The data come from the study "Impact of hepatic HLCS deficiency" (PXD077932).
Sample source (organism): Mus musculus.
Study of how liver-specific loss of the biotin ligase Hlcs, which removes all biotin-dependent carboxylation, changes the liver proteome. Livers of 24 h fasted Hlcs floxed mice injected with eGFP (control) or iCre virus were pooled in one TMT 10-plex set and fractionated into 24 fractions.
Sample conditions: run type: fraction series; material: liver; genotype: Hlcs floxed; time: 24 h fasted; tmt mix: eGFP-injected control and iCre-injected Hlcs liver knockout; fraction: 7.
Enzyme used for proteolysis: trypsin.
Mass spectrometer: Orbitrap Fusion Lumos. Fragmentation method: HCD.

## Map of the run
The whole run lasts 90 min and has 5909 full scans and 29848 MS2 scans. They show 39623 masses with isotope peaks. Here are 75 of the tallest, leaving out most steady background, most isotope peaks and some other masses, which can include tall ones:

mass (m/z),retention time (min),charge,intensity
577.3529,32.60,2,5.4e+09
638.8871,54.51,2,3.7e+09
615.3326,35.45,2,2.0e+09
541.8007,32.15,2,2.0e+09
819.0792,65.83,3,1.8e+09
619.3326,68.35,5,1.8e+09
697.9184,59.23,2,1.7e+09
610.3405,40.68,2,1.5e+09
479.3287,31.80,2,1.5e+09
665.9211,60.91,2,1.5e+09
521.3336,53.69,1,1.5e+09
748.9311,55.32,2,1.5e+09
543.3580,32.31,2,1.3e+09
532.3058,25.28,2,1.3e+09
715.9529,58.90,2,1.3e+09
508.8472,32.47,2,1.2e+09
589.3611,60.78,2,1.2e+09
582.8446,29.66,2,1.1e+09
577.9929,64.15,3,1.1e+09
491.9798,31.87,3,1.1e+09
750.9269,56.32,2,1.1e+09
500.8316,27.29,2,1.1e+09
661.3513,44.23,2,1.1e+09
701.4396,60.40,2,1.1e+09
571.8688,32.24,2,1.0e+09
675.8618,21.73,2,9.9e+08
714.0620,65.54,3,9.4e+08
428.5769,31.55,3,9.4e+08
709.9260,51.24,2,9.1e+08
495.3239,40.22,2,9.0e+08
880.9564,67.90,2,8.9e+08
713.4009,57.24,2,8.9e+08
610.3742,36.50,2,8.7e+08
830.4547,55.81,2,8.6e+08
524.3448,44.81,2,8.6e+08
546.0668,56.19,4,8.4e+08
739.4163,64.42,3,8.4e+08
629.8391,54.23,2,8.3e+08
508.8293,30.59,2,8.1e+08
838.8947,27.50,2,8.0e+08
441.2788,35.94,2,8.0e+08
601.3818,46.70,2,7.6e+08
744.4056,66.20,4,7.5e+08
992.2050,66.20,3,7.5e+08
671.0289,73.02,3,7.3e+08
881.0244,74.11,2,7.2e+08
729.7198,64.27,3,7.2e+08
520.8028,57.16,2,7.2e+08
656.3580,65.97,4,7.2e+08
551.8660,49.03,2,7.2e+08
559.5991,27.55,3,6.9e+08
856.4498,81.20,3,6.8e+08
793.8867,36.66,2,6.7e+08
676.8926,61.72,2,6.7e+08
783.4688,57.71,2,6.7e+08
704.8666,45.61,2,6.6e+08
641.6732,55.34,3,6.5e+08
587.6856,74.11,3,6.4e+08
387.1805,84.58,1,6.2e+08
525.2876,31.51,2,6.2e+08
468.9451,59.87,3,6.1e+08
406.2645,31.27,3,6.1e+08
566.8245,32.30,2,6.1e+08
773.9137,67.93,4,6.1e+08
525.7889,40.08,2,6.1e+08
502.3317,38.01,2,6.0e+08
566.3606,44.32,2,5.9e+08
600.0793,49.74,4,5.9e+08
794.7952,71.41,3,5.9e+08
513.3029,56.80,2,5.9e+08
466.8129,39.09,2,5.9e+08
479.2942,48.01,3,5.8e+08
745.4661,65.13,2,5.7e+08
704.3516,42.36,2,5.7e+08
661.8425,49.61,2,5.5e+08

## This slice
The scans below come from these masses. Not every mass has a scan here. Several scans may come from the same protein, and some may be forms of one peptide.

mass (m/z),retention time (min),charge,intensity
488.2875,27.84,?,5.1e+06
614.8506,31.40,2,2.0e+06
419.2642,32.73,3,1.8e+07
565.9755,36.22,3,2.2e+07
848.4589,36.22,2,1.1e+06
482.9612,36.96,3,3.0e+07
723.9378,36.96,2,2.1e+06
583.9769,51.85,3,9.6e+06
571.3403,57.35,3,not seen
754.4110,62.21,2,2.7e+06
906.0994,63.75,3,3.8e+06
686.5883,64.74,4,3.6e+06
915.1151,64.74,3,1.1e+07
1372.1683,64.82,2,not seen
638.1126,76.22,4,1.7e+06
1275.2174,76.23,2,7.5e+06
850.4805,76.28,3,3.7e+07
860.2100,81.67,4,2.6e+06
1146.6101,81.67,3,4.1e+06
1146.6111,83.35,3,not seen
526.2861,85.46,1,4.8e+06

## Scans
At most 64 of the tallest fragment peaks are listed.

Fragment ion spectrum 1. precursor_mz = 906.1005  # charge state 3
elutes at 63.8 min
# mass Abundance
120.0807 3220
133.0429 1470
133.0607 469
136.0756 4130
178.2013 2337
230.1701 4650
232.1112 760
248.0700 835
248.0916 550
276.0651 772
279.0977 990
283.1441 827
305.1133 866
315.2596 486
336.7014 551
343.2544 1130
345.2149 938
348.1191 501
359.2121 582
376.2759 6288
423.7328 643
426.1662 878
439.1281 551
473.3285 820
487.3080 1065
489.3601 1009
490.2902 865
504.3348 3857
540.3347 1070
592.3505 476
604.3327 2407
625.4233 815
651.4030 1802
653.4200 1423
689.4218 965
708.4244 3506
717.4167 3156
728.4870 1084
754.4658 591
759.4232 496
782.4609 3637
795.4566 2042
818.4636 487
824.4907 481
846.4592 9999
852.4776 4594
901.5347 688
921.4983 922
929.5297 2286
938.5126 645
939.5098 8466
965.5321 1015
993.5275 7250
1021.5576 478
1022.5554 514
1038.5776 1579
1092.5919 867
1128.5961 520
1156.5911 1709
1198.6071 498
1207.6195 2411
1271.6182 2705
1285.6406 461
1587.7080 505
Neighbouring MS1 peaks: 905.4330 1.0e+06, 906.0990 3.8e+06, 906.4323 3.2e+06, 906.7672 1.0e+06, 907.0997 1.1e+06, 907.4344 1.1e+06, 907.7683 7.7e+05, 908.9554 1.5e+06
Best candidate: [TMT6plex]-LM[Oxidation]NIEFYDC[Carbamidomethyl]SC[Carbamidomethyl]VSGSGFQK[TMT6plex]
How sure: secure
Fragment assignments: {"376.2759": "y1 +K[TMT6plex]", "504.3348": "y2 +Q", "651.4030": "y3 +F", "708.4244": "y4 +G", "795.4566": "y5 +S", "852.4776": "y6 +G", "939.5098": "y7 +S", "1038.5776": "y8 +V", "1198.6071": "y9 +C[Carbamidomethyl]", "1285.6406": "y10 +S", "343.2544": "b1 +[TMT6plex]-L", "490.2902": "b2 +M[Oxidation]", "604.3327": "b3 +N", "717.4167": "b4 +I", "846.4592": "b5 +E", "993.5275": "b6 +F", "1156.5911": "b7 +Y", "1271.6182": "b8 +D", "487.3080": "y2-NH3", "921.4983": "y7-H2O", "1021.5576": "y8-NH3", "540.3347": "b3-CH4SO", "653.4200": "b4-CH4SO", "782.4609": "b5-CH4SO", "929.5297": "b6-CH4SO", "1092.5919": "b7-CH4SO", "1207.6195": "b8-CH4SO", "315.2596": "a1", "689.4218": "a4", "818.4636": "a5", "965.5321": "a6", "1128.5961": "a7", "248.0700": "int C[Carbamidomethyl]S", "276.0651": "int DC[Carbamidomethyl]", "279.0977": "int YD", "426.1662": "int FYD", "439.1281": "int YDC[Carbamidomethyl]", "120.0807": "imm F", "133.0429": "imm C(cam)", "136.0756": "imm Y", "230.1701": "whole tag", "1022.5554": "y8-NH3 isotope"}

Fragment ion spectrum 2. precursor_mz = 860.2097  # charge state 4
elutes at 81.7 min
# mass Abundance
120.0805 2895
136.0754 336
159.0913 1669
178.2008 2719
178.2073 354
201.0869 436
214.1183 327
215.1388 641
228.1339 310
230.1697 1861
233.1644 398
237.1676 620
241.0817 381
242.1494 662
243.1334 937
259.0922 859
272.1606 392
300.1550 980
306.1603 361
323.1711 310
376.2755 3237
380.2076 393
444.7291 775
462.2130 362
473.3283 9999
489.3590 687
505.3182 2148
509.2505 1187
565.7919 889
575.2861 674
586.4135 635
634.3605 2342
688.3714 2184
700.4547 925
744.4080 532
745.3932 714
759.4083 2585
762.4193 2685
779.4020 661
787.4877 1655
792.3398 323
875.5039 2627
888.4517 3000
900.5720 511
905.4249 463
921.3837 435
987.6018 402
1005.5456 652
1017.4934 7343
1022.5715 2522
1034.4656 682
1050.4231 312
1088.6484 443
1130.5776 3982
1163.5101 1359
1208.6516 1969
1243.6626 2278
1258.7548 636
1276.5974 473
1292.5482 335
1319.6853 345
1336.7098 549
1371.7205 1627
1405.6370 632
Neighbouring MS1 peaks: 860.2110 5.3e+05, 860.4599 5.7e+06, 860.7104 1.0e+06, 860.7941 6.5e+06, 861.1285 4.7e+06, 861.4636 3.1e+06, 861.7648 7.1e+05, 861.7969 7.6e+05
Best candidate: IEGLTDEFEELEFLSTINVGLTSISNLPK[TMT6plex]
How sure: secure
Fragment assignments: {"376.2755": "y1 +K[TMT6plex]", "473.3283": "y2 +P", "237.1676": "y2 2+", "586.4135": "y3 +L", "700.4547": "y4 +N", "787.4877": "y5 +S", "900.5720": "y6 +I", "987.6018": "y7 +S", "1088.6484": "y8 +T", "1258.7548": "y10 +GL", "243.1334": "b2 +IE", "300.1550": "b3 +G", "905.4249": "b8", "1034.4656": "b9 +E", "1163.5101": "b10 +E", "1276.5974": "b11 +L", "1405.6370": "b12 +E", "215.1388": "a2", "272.1606": "a3", "120.0805": "imm F", "230.1697": "whole tag"}

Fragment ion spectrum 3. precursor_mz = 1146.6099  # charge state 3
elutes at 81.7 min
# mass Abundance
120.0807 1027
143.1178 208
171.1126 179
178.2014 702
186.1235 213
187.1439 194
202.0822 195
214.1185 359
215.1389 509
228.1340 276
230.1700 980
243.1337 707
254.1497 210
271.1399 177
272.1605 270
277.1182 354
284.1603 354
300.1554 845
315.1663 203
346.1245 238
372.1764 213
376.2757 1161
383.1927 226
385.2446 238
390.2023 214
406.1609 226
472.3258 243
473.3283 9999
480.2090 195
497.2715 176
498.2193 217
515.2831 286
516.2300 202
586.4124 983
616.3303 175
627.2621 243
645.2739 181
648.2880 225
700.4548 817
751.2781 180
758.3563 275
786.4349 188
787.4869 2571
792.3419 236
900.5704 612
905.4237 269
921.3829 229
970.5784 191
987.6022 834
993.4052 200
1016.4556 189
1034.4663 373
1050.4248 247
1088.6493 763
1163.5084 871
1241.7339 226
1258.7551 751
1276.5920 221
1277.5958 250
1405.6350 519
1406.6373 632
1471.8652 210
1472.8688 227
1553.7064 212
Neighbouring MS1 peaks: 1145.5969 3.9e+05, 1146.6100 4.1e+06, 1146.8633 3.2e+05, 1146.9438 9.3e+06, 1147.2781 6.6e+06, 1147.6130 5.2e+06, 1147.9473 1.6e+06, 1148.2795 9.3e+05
Same neutral mass as scan 2, in a different charge state and at about the same time. Shared peaks include scan 2's y2, y3, y4, y5, y6, y7, y8 and y10.
Best candidate: IEGLTDEFEELEFLSTINVGLTSISNLPK[TMT6plex]
How sure: secure
Fragment assignments: {"376.2757": "y1 +K[TMT6plex]", "473.3283": "y2 +P", "586.4124": "y3 +L", "700.4548": "y4 +N", "787.4869": "y5 +S", "900.5704": "y6 +I", "987.6022": "y7 +S", "1088.6493": "y8 +T", "1258.7551": "y10 +GL", "1471.8652": "y12 +NV", "243.1337": "b2 +IE", "300.1554": "b3 +G", "758.3563": "b7", "905.4237": "b8 +F", "1034.4663": "b9 +E", "1163.5084": "b10 +E", "1276.5920": "b11 +L", "1405.6350": "b12 +E", "385.2446": "y5-H2O 2+", "970.5784": "y7-NH3", "1241.7339": "y10-NH3", "1016.4556": "b9-H2O", "215.1389": "a2", "272.1605": "a3", "143.1178": "int GL-CO", "171.1126": "int GL", "186.1235": "int NV-CO", "202.0822": "int SN", "214.1185": "int NV", "228.1340": "int IN", "271.1399": "int NVG", "277.1182": "int EF", "315.1663": "int ISN", "346.1245": "int TDE", "372.1764": "int EEL", "390.2023": "int LEF", "406.1609": "int EFE", "120.0807": "imm F", "230.1700": "whole tag", "1277.5958": "b11 isotope", "1406.6373": "b12 isotope", "1472.8688": "y12 isotope"}

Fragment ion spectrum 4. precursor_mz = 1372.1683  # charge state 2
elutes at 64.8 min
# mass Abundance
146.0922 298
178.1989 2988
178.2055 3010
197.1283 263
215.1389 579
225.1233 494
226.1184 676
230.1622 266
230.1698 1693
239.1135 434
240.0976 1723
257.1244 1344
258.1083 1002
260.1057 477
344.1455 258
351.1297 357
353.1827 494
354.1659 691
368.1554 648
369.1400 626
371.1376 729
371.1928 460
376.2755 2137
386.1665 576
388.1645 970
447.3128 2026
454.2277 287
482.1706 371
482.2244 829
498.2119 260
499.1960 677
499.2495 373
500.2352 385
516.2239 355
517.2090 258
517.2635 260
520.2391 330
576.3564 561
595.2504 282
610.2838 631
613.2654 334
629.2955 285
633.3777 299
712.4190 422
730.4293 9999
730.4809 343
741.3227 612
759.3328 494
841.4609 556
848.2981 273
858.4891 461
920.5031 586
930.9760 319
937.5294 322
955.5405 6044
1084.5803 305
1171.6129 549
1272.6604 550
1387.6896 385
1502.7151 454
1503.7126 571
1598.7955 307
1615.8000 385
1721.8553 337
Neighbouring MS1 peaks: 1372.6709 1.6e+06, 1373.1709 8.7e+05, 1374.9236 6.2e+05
Best candidate: ELEQQMQQILDDTSEPQPGEAK[TMT6plex]
How sure: probable
Fragment assignments: {"376.2755": "y1 +K[TMT6plex]", "447.3128": "y2 +A", "576.3564": "y3 +E", "633.3777": "y4 +G", "730.4293": "y5 +P", "858.4891": "y6 +Q", "955.5405": "y7 +P", "1084.5803": "y8 +E", "1171.6129": "y9 +S", "1272.6604": "y10 +T", "1387.6896": "y11 +D", "1502.7151": "y12 +D", "1615.8000": "y13 +L", "500.2352": "b4", "759.3328": "b6 +QM", "712.4190": "y5-H2O", "841.4609": "y6-NH3", "937.5294": "y7-H2O", "225.1233": "b2-H2O", "354.1659": "b3-H2O", "482.2244": "b4-H2O", "610.2838": "b5-H2O", "741.3227": "b6-H2O", "215.1389": "a2", "226.1184": "int PQ", "240.0976": "int EQ-H2O", "257.1244": "int QQ", "258.1083": "int EQ", "260.1057": "int QM", "344.1455": "int LDD", "353.1827": "int LEQ-H2O", "368.1554": "int EQQ-H2O", "371.1928": "int LEQ", "386.1665": "int EQQ", "388.1645": "int QQM", "499.2495": "int LEQQ", "516.2239": "int QQMQ", "517.2090": "int EQQM", "230.1698": "whole tag", "1503.7126": "y12 isotope"}

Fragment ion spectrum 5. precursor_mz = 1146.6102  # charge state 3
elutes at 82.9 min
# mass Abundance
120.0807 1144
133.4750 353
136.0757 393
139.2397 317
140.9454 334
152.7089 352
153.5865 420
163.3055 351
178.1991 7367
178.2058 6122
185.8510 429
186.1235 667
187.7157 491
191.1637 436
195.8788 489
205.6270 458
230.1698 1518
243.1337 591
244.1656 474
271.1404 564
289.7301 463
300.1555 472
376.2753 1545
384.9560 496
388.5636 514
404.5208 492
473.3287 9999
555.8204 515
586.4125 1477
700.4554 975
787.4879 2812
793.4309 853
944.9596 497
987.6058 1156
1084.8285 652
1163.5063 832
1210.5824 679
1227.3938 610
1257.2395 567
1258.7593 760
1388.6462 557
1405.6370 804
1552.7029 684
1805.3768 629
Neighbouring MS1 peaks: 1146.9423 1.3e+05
Same precursor as scan 3. The peaks in common include scan 3's b12, y1, y2, y3, y4, y5, y7 and y10.
Best candidate: IEGLTDEFEELEFLSTINVGLTSISNLPK[TMT6plex]
How sure: probable
Fragment assignments: {"376.2753": "y1 +K[TMT6plex]", "473.3287": "y2 +P", "586.4125": "y3 +L", "700.4554": "y4 +N", "787.4879": "y5 +S", "987.6058": "y7 +SI", "1258.7593": "y10 +GLT", "243.1337": "b2 +IE", "300.1555": "b3 +G", "1163.5063": "b10", "1405.6370": "b12 +LE", "1552.7029": "b13 +F", "271.1404": "int NVG", "120.0807": "imm F", "230.1698": "whole tag"}

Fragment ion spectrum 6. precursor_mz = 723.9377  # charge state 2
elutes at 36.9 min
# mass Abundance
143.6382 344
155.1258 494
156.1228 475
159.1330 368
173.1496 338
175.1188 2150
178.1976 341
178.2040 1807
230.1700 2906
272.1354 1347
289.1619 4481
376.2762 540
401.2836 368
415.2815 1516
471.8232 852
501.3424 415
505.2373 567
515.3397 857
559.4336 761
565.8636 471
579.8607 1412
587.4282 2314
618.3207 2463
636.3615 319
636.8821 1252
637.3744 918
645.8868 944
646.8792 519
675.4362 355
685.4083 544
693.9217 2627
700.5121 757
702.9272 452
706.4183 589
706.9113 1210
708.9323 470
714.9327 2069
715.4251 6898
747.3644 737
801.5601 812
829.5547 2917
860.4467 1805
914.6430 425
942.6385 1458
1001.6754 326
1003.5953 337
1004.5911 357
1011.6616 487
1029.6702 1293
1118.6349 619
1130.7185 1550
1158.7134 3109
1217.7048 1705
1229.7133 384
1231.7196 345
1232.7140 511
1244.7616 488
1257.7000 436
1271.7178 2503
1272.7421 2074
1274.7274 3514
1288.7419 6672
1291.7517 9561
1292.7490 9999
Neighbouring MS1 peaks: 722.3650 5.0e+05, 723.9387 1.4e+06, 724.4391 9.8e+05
Best candidate: [TMT6plex]-K[TMT6plex]LELSENR
How sure: secure
Fragment assignments: {"175.1188": "y1 +R", "289.1619": "y2 +N", "505.2373": "y4 +SE", "618.3207": "y5 +L", "747.3644": "y6 +E", "860.4467": "y7 +L", "587.4282": "b1 +[TMT6plex]-K[TMT6plex]", "700.5121": "b2 +L", "829.5547": "b3 +E", "942.6385": "b4 +L", "471.8232": "b4 2+", "1029.6702": "b5 +S", "515.3397": "b5 2+", "1158.7134": "b6 +E", "579.8607": "b6 2+", "636.8821": "b7 2+ +N", "272.1354": "y2-NH3", "1011.6616": "b5-H2O", "559.4336": "a1", "801.5601": "a3", "914.6430": "a4", "1001.6754": "a5", "1130.7185": "a6", "714.9327": "parent-H2O 2+", "715.4251": "parent-NH3 2+", "230.1700": "whole tag"}

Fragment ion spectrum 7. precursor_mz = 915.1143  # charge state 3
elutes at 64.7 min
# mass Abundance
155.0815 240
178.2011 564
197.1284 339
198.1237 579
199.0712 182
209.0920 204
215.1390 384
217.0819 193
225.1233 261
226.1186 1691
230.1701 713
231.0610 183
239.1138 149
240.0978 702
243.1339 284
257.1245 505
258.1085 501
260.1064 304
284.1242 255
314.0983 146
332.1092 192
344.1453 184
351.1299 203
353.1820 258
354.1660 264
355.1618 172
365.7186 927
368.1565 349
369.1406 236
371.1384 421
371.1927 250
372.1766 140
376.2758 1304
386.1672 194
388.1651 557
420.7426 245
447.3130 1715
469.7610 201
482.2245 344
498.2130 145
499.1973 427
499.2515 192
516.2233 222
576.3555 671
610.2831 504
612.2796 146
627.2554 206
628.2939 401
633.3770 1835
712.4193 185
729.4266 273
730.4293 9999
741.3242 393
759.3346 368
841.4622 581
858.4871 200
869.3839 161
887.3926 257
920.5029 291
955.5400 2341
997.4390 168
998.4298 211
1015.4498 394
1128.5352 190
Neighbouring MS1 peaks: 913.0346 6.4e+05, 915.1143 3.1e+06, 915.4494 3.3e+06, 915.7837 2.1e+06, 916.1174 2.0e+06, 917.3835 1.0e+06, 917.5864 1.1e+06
Same neutral mass as scan 4, in a different charge state and at about the same time. The peaks in common include that scan's b6, y1, y2, y3, y4, y5, y6 and y7.
Best candidate: ELEQQMQQILDDTSEPQPGEAK[TMT6plex]
How sure: secure
Fragment assignments: {"376.2758": "y1 +K[TMT6plex]", "447.3130": "y2 +A", "576.3555": "y3 +E", "633.3770": "y4 +G", "730.4293": "y5 +P", "365.7186": "y5 2+", "858.4871": "y6 +Q", "955.5400": "y7 +P", "243.1339": "b2 +EL", "372.1766": "b3 +E", "628.2939": "b5 +QQ", "759.3346": "b6 +M", "887.3926": "b7 +Q", "1015.4498": "b8 +Q", "1128.5352": "b9 +I", "712.4193": "y5-H2O", "841.4622": "y6-NH3", "420.7426": "y6-H2O 2+", "469.7610": "y7-NH3 2+", "225.1233": "b2-H2O", "354.1660": "b3-H2O", "482.2245": "b4-H2O", "610.2831": "b5-H2O", "741.3242": "b6-H2O", "869.3839": "b7-H2O", "997.4390": "b8-H2O", "998.4298": "b8-NH3", "215.1390": "a2", "155.0815": "int PG", "198.1237": "int PQ-CO", "199.0712": "int DT-H2O", "217.0819": "int DT", "226.1186": "int PQ", "231.0610": "int DD", "240.0978": "int EQ-H2O", "257.1245": "int QQ", "258.1085": "int EQ", "260.1064": "int QM", "284.1242": "int PGE", "314.0983": "int DDT-H2O", "332.1092": "int DDT", "344.1453": "int LDD", "353.1820": "int LEQ-H2O", "355.1618": "int EPQ", "368.1565": "int EQQ-H2O", "371.1927": "int LEQ", "386.1672": "int EQQ", "388.1651": "int QQM", "499.2515": "int LEQQ", "516.2233": "int QQMQ", "230.1701": "whole tag"}

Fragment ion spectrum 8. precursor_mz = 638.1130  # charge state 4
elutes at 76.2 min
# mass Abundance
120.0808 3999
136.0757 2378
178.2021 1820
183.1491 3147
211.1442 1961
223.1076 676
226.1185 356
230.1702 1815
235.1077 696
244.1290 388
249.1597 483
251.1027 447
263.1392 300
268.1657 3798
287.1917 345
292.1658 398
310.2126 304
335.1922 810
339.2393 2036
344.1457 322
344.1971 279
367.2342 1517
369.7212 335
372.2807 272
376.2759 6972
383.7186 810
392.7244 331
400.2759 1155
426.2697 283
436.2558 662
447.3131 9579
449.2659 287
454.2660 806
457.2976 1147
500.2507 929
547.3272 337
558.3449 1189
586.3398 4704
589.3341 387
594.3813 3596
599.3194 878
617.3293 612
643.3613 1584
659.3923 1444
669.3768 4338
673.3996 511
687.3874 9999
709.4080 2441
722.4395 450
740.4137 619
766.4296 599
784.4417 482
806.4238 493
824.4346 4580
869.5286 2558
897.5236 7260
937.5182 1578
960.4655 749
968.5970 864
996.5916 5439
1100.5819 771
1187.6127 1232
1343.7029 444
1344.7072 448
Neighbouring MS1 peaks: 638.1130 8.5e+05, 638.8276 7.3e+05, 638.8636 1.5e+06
Best candidate: [TMT6plex]-GIGETPIVPLGVSYIDDFAK[TMT6plex]
How sure: secure
Fragment assignments: {"376.2759": "y1 +K[TMT6plex]", "447.3131": "y2 +A", "594.3813": "y3 +F", "709.4080": "y4 +D", "824.4346": "y5 +D", "937.5182": "y6 +I", "1100.5819": "y7 +Y", "1187.6127": "y8 +S", "1343.7029": "y10 +GV", "287.1917": "b1 +[TMT6plex]-G", "400.2759": "b2 +I", "457.2976": "b3 +G", "586.3398": "b4 +E", "687.3874": "b5 +T", "784.4417": "b6 +P", "897.5236": "b7 +I", "996.5916": "b8 +V", "806.4238": "y5-H2O", "669.3768": "b5-H2O", "766.4296": "b6-H2O", "372.2807": "a2", "558.3449": "a4", "659.3923": "a5", "869.5286": "a7", "968.5970": "a8", "183.1491": "int PI-CO", "211.1442": "int PI", "223.1076": "int SY-CO", "226.1185": "int GVS-H2O", "244.1290": "int GVS", "251.1027": "int SY", "268.1657": "int PLG", "310.2126": "int PIV", "344.1457": "int IDD", "367.2342": "int VPLG", "454.2660": "int PLGVS", "617.3293": "int PLGVSY", "120.0808": "imm F", "136.0757": "imm Y", "230.1702": "whole tag", "1344.7072": "y10 isotope"}

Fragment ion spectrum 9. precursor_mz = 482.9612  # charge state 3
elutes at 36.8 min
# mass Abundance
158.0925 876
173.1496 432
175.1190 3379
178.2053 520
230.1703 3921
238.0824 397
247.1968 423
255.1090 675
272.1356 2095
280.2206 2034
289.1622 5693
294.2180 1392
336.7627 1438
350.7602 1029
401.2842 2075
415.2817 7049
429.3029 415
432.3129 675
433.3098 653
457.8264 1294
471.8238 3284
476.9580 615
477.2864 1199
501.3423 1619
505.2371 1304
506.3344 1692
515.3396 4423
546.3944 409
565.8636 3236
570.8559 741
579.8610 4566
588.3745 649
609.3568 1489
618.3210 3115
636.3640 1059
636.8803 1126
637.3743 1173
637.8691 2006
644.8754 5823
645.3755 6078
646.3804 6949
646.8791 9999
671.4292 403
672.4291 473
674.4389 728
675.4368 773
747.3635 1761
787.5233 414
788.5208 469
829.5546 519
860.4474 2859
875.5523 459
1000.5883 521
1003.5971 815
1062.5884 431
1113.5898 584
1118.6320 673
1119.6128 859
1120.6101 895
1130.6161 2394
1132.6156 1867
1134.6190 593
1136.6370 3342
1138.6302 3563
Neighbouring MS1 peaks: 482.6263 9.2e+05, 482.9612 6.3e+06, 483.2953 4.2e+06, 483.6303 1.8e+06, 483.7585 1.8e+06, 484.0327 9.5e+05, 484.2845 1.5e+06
The same neutral mass as scan 6, in a different charge state and at about the same time. The peaks in common include that scan's b6 2+, b7 2+, y1, y2, y4, y5, y6 and y7.
Best candidate: [TMT6plex]-K[TMT6plex]LELSENR
How sure: secure
Fragment assignments: {"175.1190": "y1 +R", "289.1622": "y2 +N", "505.2371": "y4 +SE", "618.3210": "y5 +L", "747.3635": "y6 +E", "860.4474": "y7 +L", "294.2180": "b1 2+ +[TMT6plex]-K[TMT6plex]", "350.7602": "b2 2+ +L", "829.5546": "b3 +E", "415.2817": "b3 2+", "471.8238": "b4 2+ +L", "515.3396": "b5 2+ +S", "579.8610": "b6 2+ +E", "636.8803": "b7 2+ +N", "158.0925": "y1-NH3", "272.1356": "y2-NH3", "506.3344": "b5-H2O 2+", "570.8559": "b6-H2O 2+", "476.9580": "parent-H2O 3+", "477.2864": "parent-NH3 3+", "230.1703": "whole tag"}

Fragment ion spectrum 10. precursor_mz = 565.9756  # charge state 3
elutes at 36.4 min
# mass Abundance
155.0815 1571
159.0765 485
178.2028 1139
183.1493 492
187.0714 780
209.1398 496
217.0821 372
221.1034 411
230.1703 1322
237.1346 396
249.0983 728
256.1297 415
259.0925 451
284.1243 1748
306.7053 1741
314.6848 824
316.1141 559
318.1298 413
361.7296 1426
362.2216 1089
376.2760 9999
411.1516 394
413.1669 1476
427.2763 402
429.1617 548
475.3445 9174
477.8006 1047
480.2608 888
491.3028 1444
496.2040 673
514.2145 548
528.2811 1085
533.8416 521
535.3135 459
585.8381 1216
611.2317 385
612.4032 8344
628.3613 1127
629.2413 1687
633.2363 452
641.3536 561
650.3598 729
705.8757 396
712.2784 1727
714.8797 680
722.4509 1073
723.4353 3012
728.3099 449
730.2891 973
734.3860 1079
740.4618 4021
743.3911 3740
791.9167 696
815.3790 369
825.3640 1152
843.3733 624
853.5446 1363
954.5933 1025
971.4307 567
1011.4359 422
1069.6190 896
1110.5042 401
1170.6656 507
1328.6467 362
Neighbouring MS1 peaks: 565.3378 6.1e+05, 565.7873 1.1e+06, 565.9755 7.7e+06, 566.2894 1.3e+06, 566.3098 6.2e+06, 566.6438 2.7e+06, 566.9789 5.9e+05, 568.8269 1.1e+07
Best candidate: IPGEETDTIQHVK[TMT6plex]
How sure: secure
Fragment assignments: {"376.2760": "y1 +K[TMT6plex]", "475.3445": "y2 +V", "612.4032": "y3 +H", "306.7053": "y3 2+", "740.4618": "y4 +Q", "853.5446": "y5 +I", "427.2763": "y5 2+", "954.5933": "y6 +T", "477.8006": "y6 2+", "1069.6190": "y7 +D", "535.3135": "y7 2+", "1170.6656": "y8 +T", "585.8381": "y8 2+", "650.3598": "y9 2+ +E", "714.8797": "y10 2+ +E", "743.3911": "y11 2+ +G", "791.9167": "y12 2+ +P", "528.2811": "y12 3+", "843.3733": "b8", "722.4509": "y4-H2O", "723.4353": "y4-NH3", "362.2216": "y4-NH3 2+", "641.3536": "y9-H2O 2+", "705.8757": "y10-H2O 2+", "734.3860": "y11-H2O 2+", "825.3640": "b8-H2O", "183.1493": "a2", "815.3790": "a8", "155.0815": "int PG", "159.0765": "int GE-CO", "187.0714": "int GE", "209.1398": "int HV-CO", "217.0821": "int TD", "237.1346": "int HV", "259.0925": "int EE", "284.1243": "int PGE", "316.1141": "int GEE", "318.1298": "int TDT", "413.1669": "int PGEE", "514.2145": "int PGEET", "629.2413": "int PGEETD", "230.1703": "whole tag"}

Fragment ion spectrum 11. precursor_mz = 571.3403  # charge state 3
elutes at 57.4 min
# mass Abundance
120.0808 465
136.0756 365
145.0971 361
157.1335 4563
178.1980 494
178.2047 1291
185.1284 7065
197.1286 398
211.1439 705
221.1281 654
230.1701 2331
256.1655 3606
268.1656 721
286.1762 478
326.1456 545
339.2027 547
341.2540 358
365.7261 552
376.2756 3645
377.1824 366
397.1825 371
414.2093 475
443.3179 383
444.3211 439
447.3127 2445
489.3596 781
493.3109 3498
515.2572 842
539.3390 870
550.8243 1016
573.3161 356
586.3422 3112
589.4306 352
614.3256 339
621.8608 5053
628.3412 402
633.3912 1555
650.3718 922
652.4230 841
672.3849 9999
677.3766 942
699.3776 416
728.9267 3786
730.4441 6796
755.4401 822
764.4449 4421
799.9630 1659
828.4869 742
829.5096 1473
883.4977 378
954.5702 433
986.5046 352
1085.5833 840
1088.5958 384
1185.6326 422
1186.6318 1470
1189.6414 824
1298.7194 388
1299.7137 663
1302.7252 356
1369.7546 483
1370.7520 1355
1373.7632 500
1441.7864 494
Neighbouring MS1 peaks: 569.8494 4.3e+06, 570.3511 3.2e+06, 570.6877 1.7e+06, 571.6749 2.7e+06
Best candidate: LAALTAADRVPWAK[TMT6plex]
How sure: secure
Fragment assignments: {"376.2756": "y1 +K[TMT6plex]", "447.3127": "y2 +A", "633.3912": "y3 +W", "730.4441": "y4 +P", "365.7261": "y4 2+", "829.5096": "y5 +V", "493.3109": "y6 2+ +R", "550.8243": "y7 2+ +D", "586.3422": "y8 2+ +A", "621.8608": "y9 2+ +A", "672.3849": "y10 2+ +T", "728.9267": "y11 2+ +L", "764.4449": "y12 2+ +A", "799.9630": "y13 2+ +A", "185.1284": "b2 +LA", "256.1655": "b3 +A", "883.4977": "b9", "755.4401": "y12-H2O 2+", "157.1335": "a2", "197.1286": "int VP", "268.1656": "int ALT-H2O", "286.1762": "int ALT", "414.2093": "int AADR", "230.1701": "whole tag"}

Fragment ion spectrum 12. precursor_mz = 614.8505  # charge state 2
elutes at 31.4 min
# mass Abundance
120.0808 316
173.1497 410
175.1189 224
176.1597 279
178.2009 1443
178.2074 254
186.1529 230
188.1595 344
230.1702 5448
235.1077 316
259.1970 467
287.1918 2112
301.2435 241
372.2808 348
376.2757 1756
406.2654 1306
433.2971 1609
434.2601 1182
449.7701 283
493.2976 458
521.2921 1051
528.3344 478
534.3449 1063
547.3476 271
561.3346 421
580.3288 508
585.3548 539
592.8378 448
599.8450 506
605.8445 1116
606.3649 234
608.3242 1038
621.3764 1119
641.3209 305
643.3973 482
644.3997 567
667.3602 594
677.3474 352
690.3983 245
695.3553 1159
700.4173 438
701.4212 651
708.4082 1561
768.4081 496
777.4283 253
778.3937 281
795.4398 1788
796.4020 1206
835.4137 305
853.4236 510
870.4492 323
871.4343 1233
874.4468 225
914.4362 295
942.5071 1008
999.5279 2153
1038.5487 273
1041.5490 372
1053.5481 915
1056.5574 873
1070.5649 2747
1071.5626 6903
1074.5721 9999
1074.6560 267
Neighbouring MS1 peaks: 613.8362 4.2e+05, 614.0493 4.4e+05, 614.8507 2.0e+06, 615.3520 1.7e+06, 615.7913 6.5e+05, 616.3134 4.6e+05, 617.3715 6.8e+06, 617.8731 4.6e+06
Best candidate: [TMT6plex]-GFSSSTGK[TMT6plex]
How sure: secure
Fragment assignments: {"376.2757": "y1 +K[TMT6plex]", "433.2971": "y2 +G", "534.3449": "y3 +T", "621.3764": "y4 +S", "708.4082": "y5 +S", "795.4398": "y6 +S", "942.5071": "y7 +F", "287.1918": "b1 +[TMT6plex]-G", "434.2601": "b2 +F", "521.2921": "b3 +S", "608.3242": "b4 +S", "695.3553": "b5 +S", "796.4020": "b6 +T", "853.4236": "b7 +G", "690.3983": "y5-H2O", "777.4283": "y6-H2O", "677.3474": "b5-H2O", "778.3937": "b6-H2O", "835.4137": "b7-H2O", "259.1970": "a1", "406.2654": "a2", "493.2976": "a3", "580.3288": "a4", "667.3602": "a5", "768.4081": "a6", "605.8445": "parent-H2O 2+", "120.0808": "imm F", "230.1702": "whole tag"}

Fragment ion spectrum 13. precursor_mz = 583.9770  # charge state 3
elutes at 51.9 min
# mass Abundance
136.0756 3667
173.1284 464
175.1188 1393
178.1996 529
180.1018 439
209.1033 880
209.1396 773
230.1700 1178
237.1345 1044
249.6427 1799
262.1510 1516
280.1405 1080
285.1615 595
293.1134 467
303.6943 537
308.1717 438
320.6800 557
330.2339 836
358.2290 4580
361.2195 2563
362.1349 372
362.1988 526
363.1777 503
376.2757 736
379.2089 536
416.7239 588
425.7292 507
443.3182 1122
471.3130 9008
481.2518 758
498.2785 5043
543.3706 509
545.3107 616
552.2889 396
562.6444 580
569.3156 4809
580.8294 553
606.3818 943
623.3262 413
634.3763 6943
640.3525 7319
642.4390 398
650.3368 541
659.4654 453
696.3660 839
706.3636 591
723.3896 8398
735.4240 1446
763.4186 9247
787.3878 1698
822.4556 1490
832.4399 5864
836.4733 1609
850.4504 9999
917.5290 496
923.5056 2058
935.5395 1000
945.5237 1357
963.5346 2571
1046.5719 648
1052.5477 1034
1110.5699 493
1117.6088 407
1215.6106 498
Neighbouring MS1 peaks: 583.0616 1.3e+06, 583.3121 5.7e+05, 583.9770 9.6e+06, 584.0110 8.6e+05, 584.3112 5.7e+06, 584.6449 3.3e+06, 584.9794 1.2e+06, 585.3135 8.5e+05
Best candidate: [TMT6plex]-QLYESLM[Oxidation]AAHVSR
How sure: secure
Fragment assignments: {"175.1188": "y1 +R", "262.1510": "y2 +S", "361.2195": "y3 +V", "498.2785": "y4 +H", "249.6427": "y4 2+", "569.3156": "y5 +A", "285.1615": "y5 2+", "640.3525": "y6 +A", "320.6800": "y6 2+", "787.3878": "y7 +M[Oxidation]", "358.2290": "b1 +[TMT6plex]-Q", "471.3130": "b2 +L", "634.3763": "b3 +Y", "763.4186": "b4 +E", "850.4504": "b5 +S", "963.5346": "b6 +L", "1110.5699": "b7 +M[Oxidation]", "481.2518": "y4-NH3", "552.2889": "y5-NH3", "623.3262": "y6-NH3", "723.3896": "y7-CH4SO", "836.4733": "y8-CH4SO", "923.5056": "y9-CH4SO", "1052.5477": "y10-CH4SO", "1215.6106": "y11-CH4SO", "832.4399": "b5-H2O", "945.5237": "b6-H2O", "1046.5719": "b7-CH4SO", "1117.6088": "b8-CH4SO", "330.2339": "a1", "443.3182": "a2", "606.3818": "a3", "735.4240": "a4", "822.4556": "a5", "935.5395": "a6", "562.6444": "parent-CH4SO 3+", "209.1033": "int AH", "209.1396": "int HV-CO", "237.1345": "int HV", "280.1405": "int AAH", "293.1134": "int YE", "308.1717": "int AHV", "379.2089": "int AAHV", "136.0756": "imm Y", "230.1700": "whole tag"}

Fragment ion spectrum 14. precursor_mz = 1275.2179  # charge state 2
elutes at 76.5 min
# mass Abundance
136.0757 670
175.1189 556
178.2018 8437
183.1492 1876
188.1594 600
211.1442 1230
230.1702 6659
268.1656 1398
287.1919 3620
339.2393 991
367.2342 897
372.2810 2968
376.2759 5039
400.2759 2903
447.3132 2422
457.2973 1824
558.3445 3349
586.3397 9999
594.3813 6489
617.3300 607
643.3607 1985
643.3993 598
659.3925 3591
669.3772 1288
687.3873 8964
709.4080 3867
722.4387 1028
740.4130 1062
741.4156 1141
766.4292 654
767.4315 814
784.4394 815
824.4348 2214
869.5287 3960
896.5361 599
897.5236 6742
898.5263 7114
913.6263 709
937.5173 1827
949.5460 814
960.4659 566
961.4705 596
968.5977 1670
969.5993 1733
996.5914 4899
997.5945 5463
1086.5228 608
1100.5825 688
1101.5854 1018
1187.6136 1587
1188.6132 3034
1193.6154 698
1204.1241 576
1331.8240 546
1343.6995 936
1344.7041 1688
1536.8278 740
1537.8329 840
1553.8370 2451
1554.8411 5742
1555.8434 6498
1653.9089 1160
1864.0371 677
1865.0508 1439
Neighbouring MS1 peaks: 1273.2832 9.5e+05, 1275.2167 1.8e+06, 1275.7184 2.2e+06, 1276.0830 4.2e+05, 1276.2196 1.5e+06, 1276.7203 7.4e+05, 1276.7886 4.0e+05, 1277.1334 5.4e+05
Same neutral mass as scan 8, in a different charge state and at about the same time. Shared peaks include scan 8's y2, y3, y4, y5, y6, y7, y8 and y10.
Best candidate: [TMT6plex]-GIGETPIVPLGVSYIDDFAK[TMT6plex]
How sure: secure
Fragment assignments: {"376.2759": "y1 +K[TMT6plex]", "447.3132": "y2 +A", "594.3813": "y3 +F", "709.4080": "y4 +D", "824.4348": "y5 +D", "937.5173": "y6 +I", "1100.5825": "y7 +Y", "1187.6136": "y8 +S", "1343.6995": "y10 +GV", "1553.8370": "y12 +PL", "287.1919": "b1 +[TMT6plex]-G", "400.2759": "b2 +I", "457.2973": "b3 +G", "586.3397": "b4 +E", "687.3873": "b5 +T", "784.4394": "b6 +P", "897.5236": "b7 +I", "996.5914": "b8 +V", "1536.8278": "y12-NH3", "669.3772": "b5-H2O", "766.4292": "b6-H2O", "372.2810": "a2", "558.3445": "a4", "659.3925": "a5", "869.5287": "a7", "968.5977": "a8", "183.1492": "int PI-CO", "211.1442": "int PI", "268.1656": "int PLG", "367.2342": "int VPLG", "617.3300": "int PLGVSY", "136.0757": "imm Y", "230.1702": "whole tag", "898.5263": "b7 isotope", "969.5993": "a8 isotope", "997.5945": "b8 isotope", "1537.8329": "y12-NH3 isotope"}

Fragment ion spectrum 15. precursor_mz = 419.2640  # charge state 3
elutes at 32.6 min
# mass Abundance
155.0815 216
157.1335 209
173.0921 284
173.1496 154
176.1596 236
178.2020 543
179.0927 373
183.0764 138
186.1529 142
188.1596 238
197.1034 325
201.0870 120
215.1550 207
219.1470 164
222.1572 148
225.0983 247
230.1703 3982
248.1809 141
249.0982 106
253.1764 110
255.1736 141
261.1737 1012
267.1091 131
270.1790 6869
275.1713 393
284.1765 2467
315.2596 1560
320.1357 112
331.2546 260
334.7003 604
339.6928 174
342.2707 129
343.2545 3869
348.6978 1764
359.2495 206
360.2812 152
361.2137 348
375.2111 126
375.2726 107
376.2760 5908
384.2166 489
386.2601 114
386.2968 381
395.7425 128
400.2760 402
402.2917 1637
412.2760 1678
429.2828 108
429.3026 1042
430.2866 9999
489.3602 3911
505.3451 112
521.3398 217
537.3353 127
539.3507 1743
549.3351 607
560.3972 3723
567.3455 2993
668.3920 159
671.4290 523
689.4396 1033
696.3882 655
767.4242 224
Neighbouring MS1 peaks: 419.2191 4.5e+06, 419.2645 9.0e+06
Best candidate: [TMT6plex]-LSHEALK[TMT6plex]
How sure: secure
Fragment assignments: {"376.2760": "y1 +K[TMT6plex]", "489.3602": "y2 +L", "560.3972": "y3 +A", "689.4396": "y4 +E", "343.2545": "b1 +[TMT6plex]-L", "430.2866": "b2 +S", "567.3455": "b3 +H", "284.1765": "b3 2+", "696.3882": "b4 +E", "348.6978": "b4 2+", "767.4242": "b5 +A", "384.2166": "b5 2+", "359.2495": "y1-NH3", "671.4290": "y4-H2O", "412.2760": "b2-H2O", "549.3351": "b3-H2O", "275.1713": "b3-H2O 2+", "339.6928": "b4-H2O 2+", "375.2111": "b5-H2O 2+", "315.2596": "a1", "402.2917": "a2", "539.3507": "a3", "668.3920": "a4", "173.0921": "int EA-CO", "183.0764": "int EA-H2O", "197.1034": "int SH-CO", "201.0870": "int EA", "225.0983": "int SH", "249.0982": "int HE-H2O", "267.1091": "int HE", "230.1703": "whole tag"}

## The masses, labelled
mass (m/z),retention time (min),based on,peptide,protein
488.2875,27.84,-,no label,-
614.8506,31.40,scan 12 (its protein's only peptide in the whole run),[TMT6plex]-GFSSSTGK[TMT6plex],Adgre1 (rests on one peptide)
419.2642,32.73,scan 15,[TMT6plex]-LSHEALK[TMT6plex],Cpt1a
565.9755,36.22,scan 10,IPGEETDTIQHVK[TMT6plex],Cpt1a
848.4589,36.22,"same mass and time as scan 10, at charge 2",IPGEETDTIQHVK[TMT6plex],Cpt1a
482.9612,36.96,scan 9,[TMT6plex]-K[TMT6plex]LELSENR,Anp32a (or a close relative)
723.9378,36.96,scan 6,[TMT6plex]-K[TMT6plex]LELSENR,Anp32a (or a close relative)
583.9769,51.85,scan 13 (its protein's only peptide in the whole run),[TMT6plex]-QLYESLM[Oxidation]AAHVSR,Mix23 (rests on one peptide)
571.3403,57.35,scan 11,LAALTAADRVPWAK[TMT6plex],Cpt1a
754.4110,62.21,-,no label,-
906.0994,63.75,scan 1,[TMT6plex]-LM[Oxidation]NIEFYDC[Carbamidomethyl]SC[Carbamidomethyl]VSGSGFQK[TMT6plex],Slco1b2
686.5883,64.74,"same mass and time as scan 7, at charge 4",ELEQQMQQILDDTSEPQPGEAK[TMT6plex],Cpt1a
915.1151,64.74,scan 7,ELEQQMQQILDDTSEPQPGEAK[TMT6plex],Cpt1a
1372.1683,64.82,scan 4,ELEQQMQQILDDTSEPQPGEAK[TMT6plex],Cpt1a
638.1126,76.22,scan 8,[TMT6plex]-GIGETPIVPLGVSYIDDFAK[TMT6plex],Slco1b2
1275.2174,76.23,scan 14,[TMT6plex]-GIGETPIVPLGVSYIDDFAK[TMT6plex],Slco1b2
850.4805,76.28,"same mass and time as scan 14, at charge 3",[TMT6plex]-GIGETPIVPLGVSYIDDFAK[TMT6plex],Slco1b2
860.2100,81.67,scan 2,IEGLTDEFEELEFLSTINVGLTSISNLPK[TMT6plex],Anp32a
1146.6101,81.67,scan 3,IEGLTDEFEELEFLSTINVGLTSISNLPK[TMT6plex],Anp32a
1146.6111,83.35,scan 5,IEGLTDEFEELEFLSTINVGLTSISNLPK[TMT6plex],Anp32a
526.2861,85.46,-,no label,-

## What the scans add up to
- Scans 1, 8 and 14: 2 peptides of Solute carrier organic anion transporter family member 1B2 (Slco1b2, Q9JJL3). These scans cover residues 177-196 and 493-511 of its 689 residues.
- Scans 2, 3, 5, 6 and 9: 2 peptides of Acidic leucine-rich nuclear phosphoprotein 32 family member A (Anp32a, O35381). These scans cover residues 34-62 and 68-75 of its 247 residues. 1 of the peptides could also come from a close relative.
- Scans 4, 7, 10, 11 and 15: 4 peptides of Carnitine O-palmitoyltransferase 1, liver isoform (Cpt1a, P97742). These scans cover residues 23-29, 317-329 and 358-393 of its 773 residues.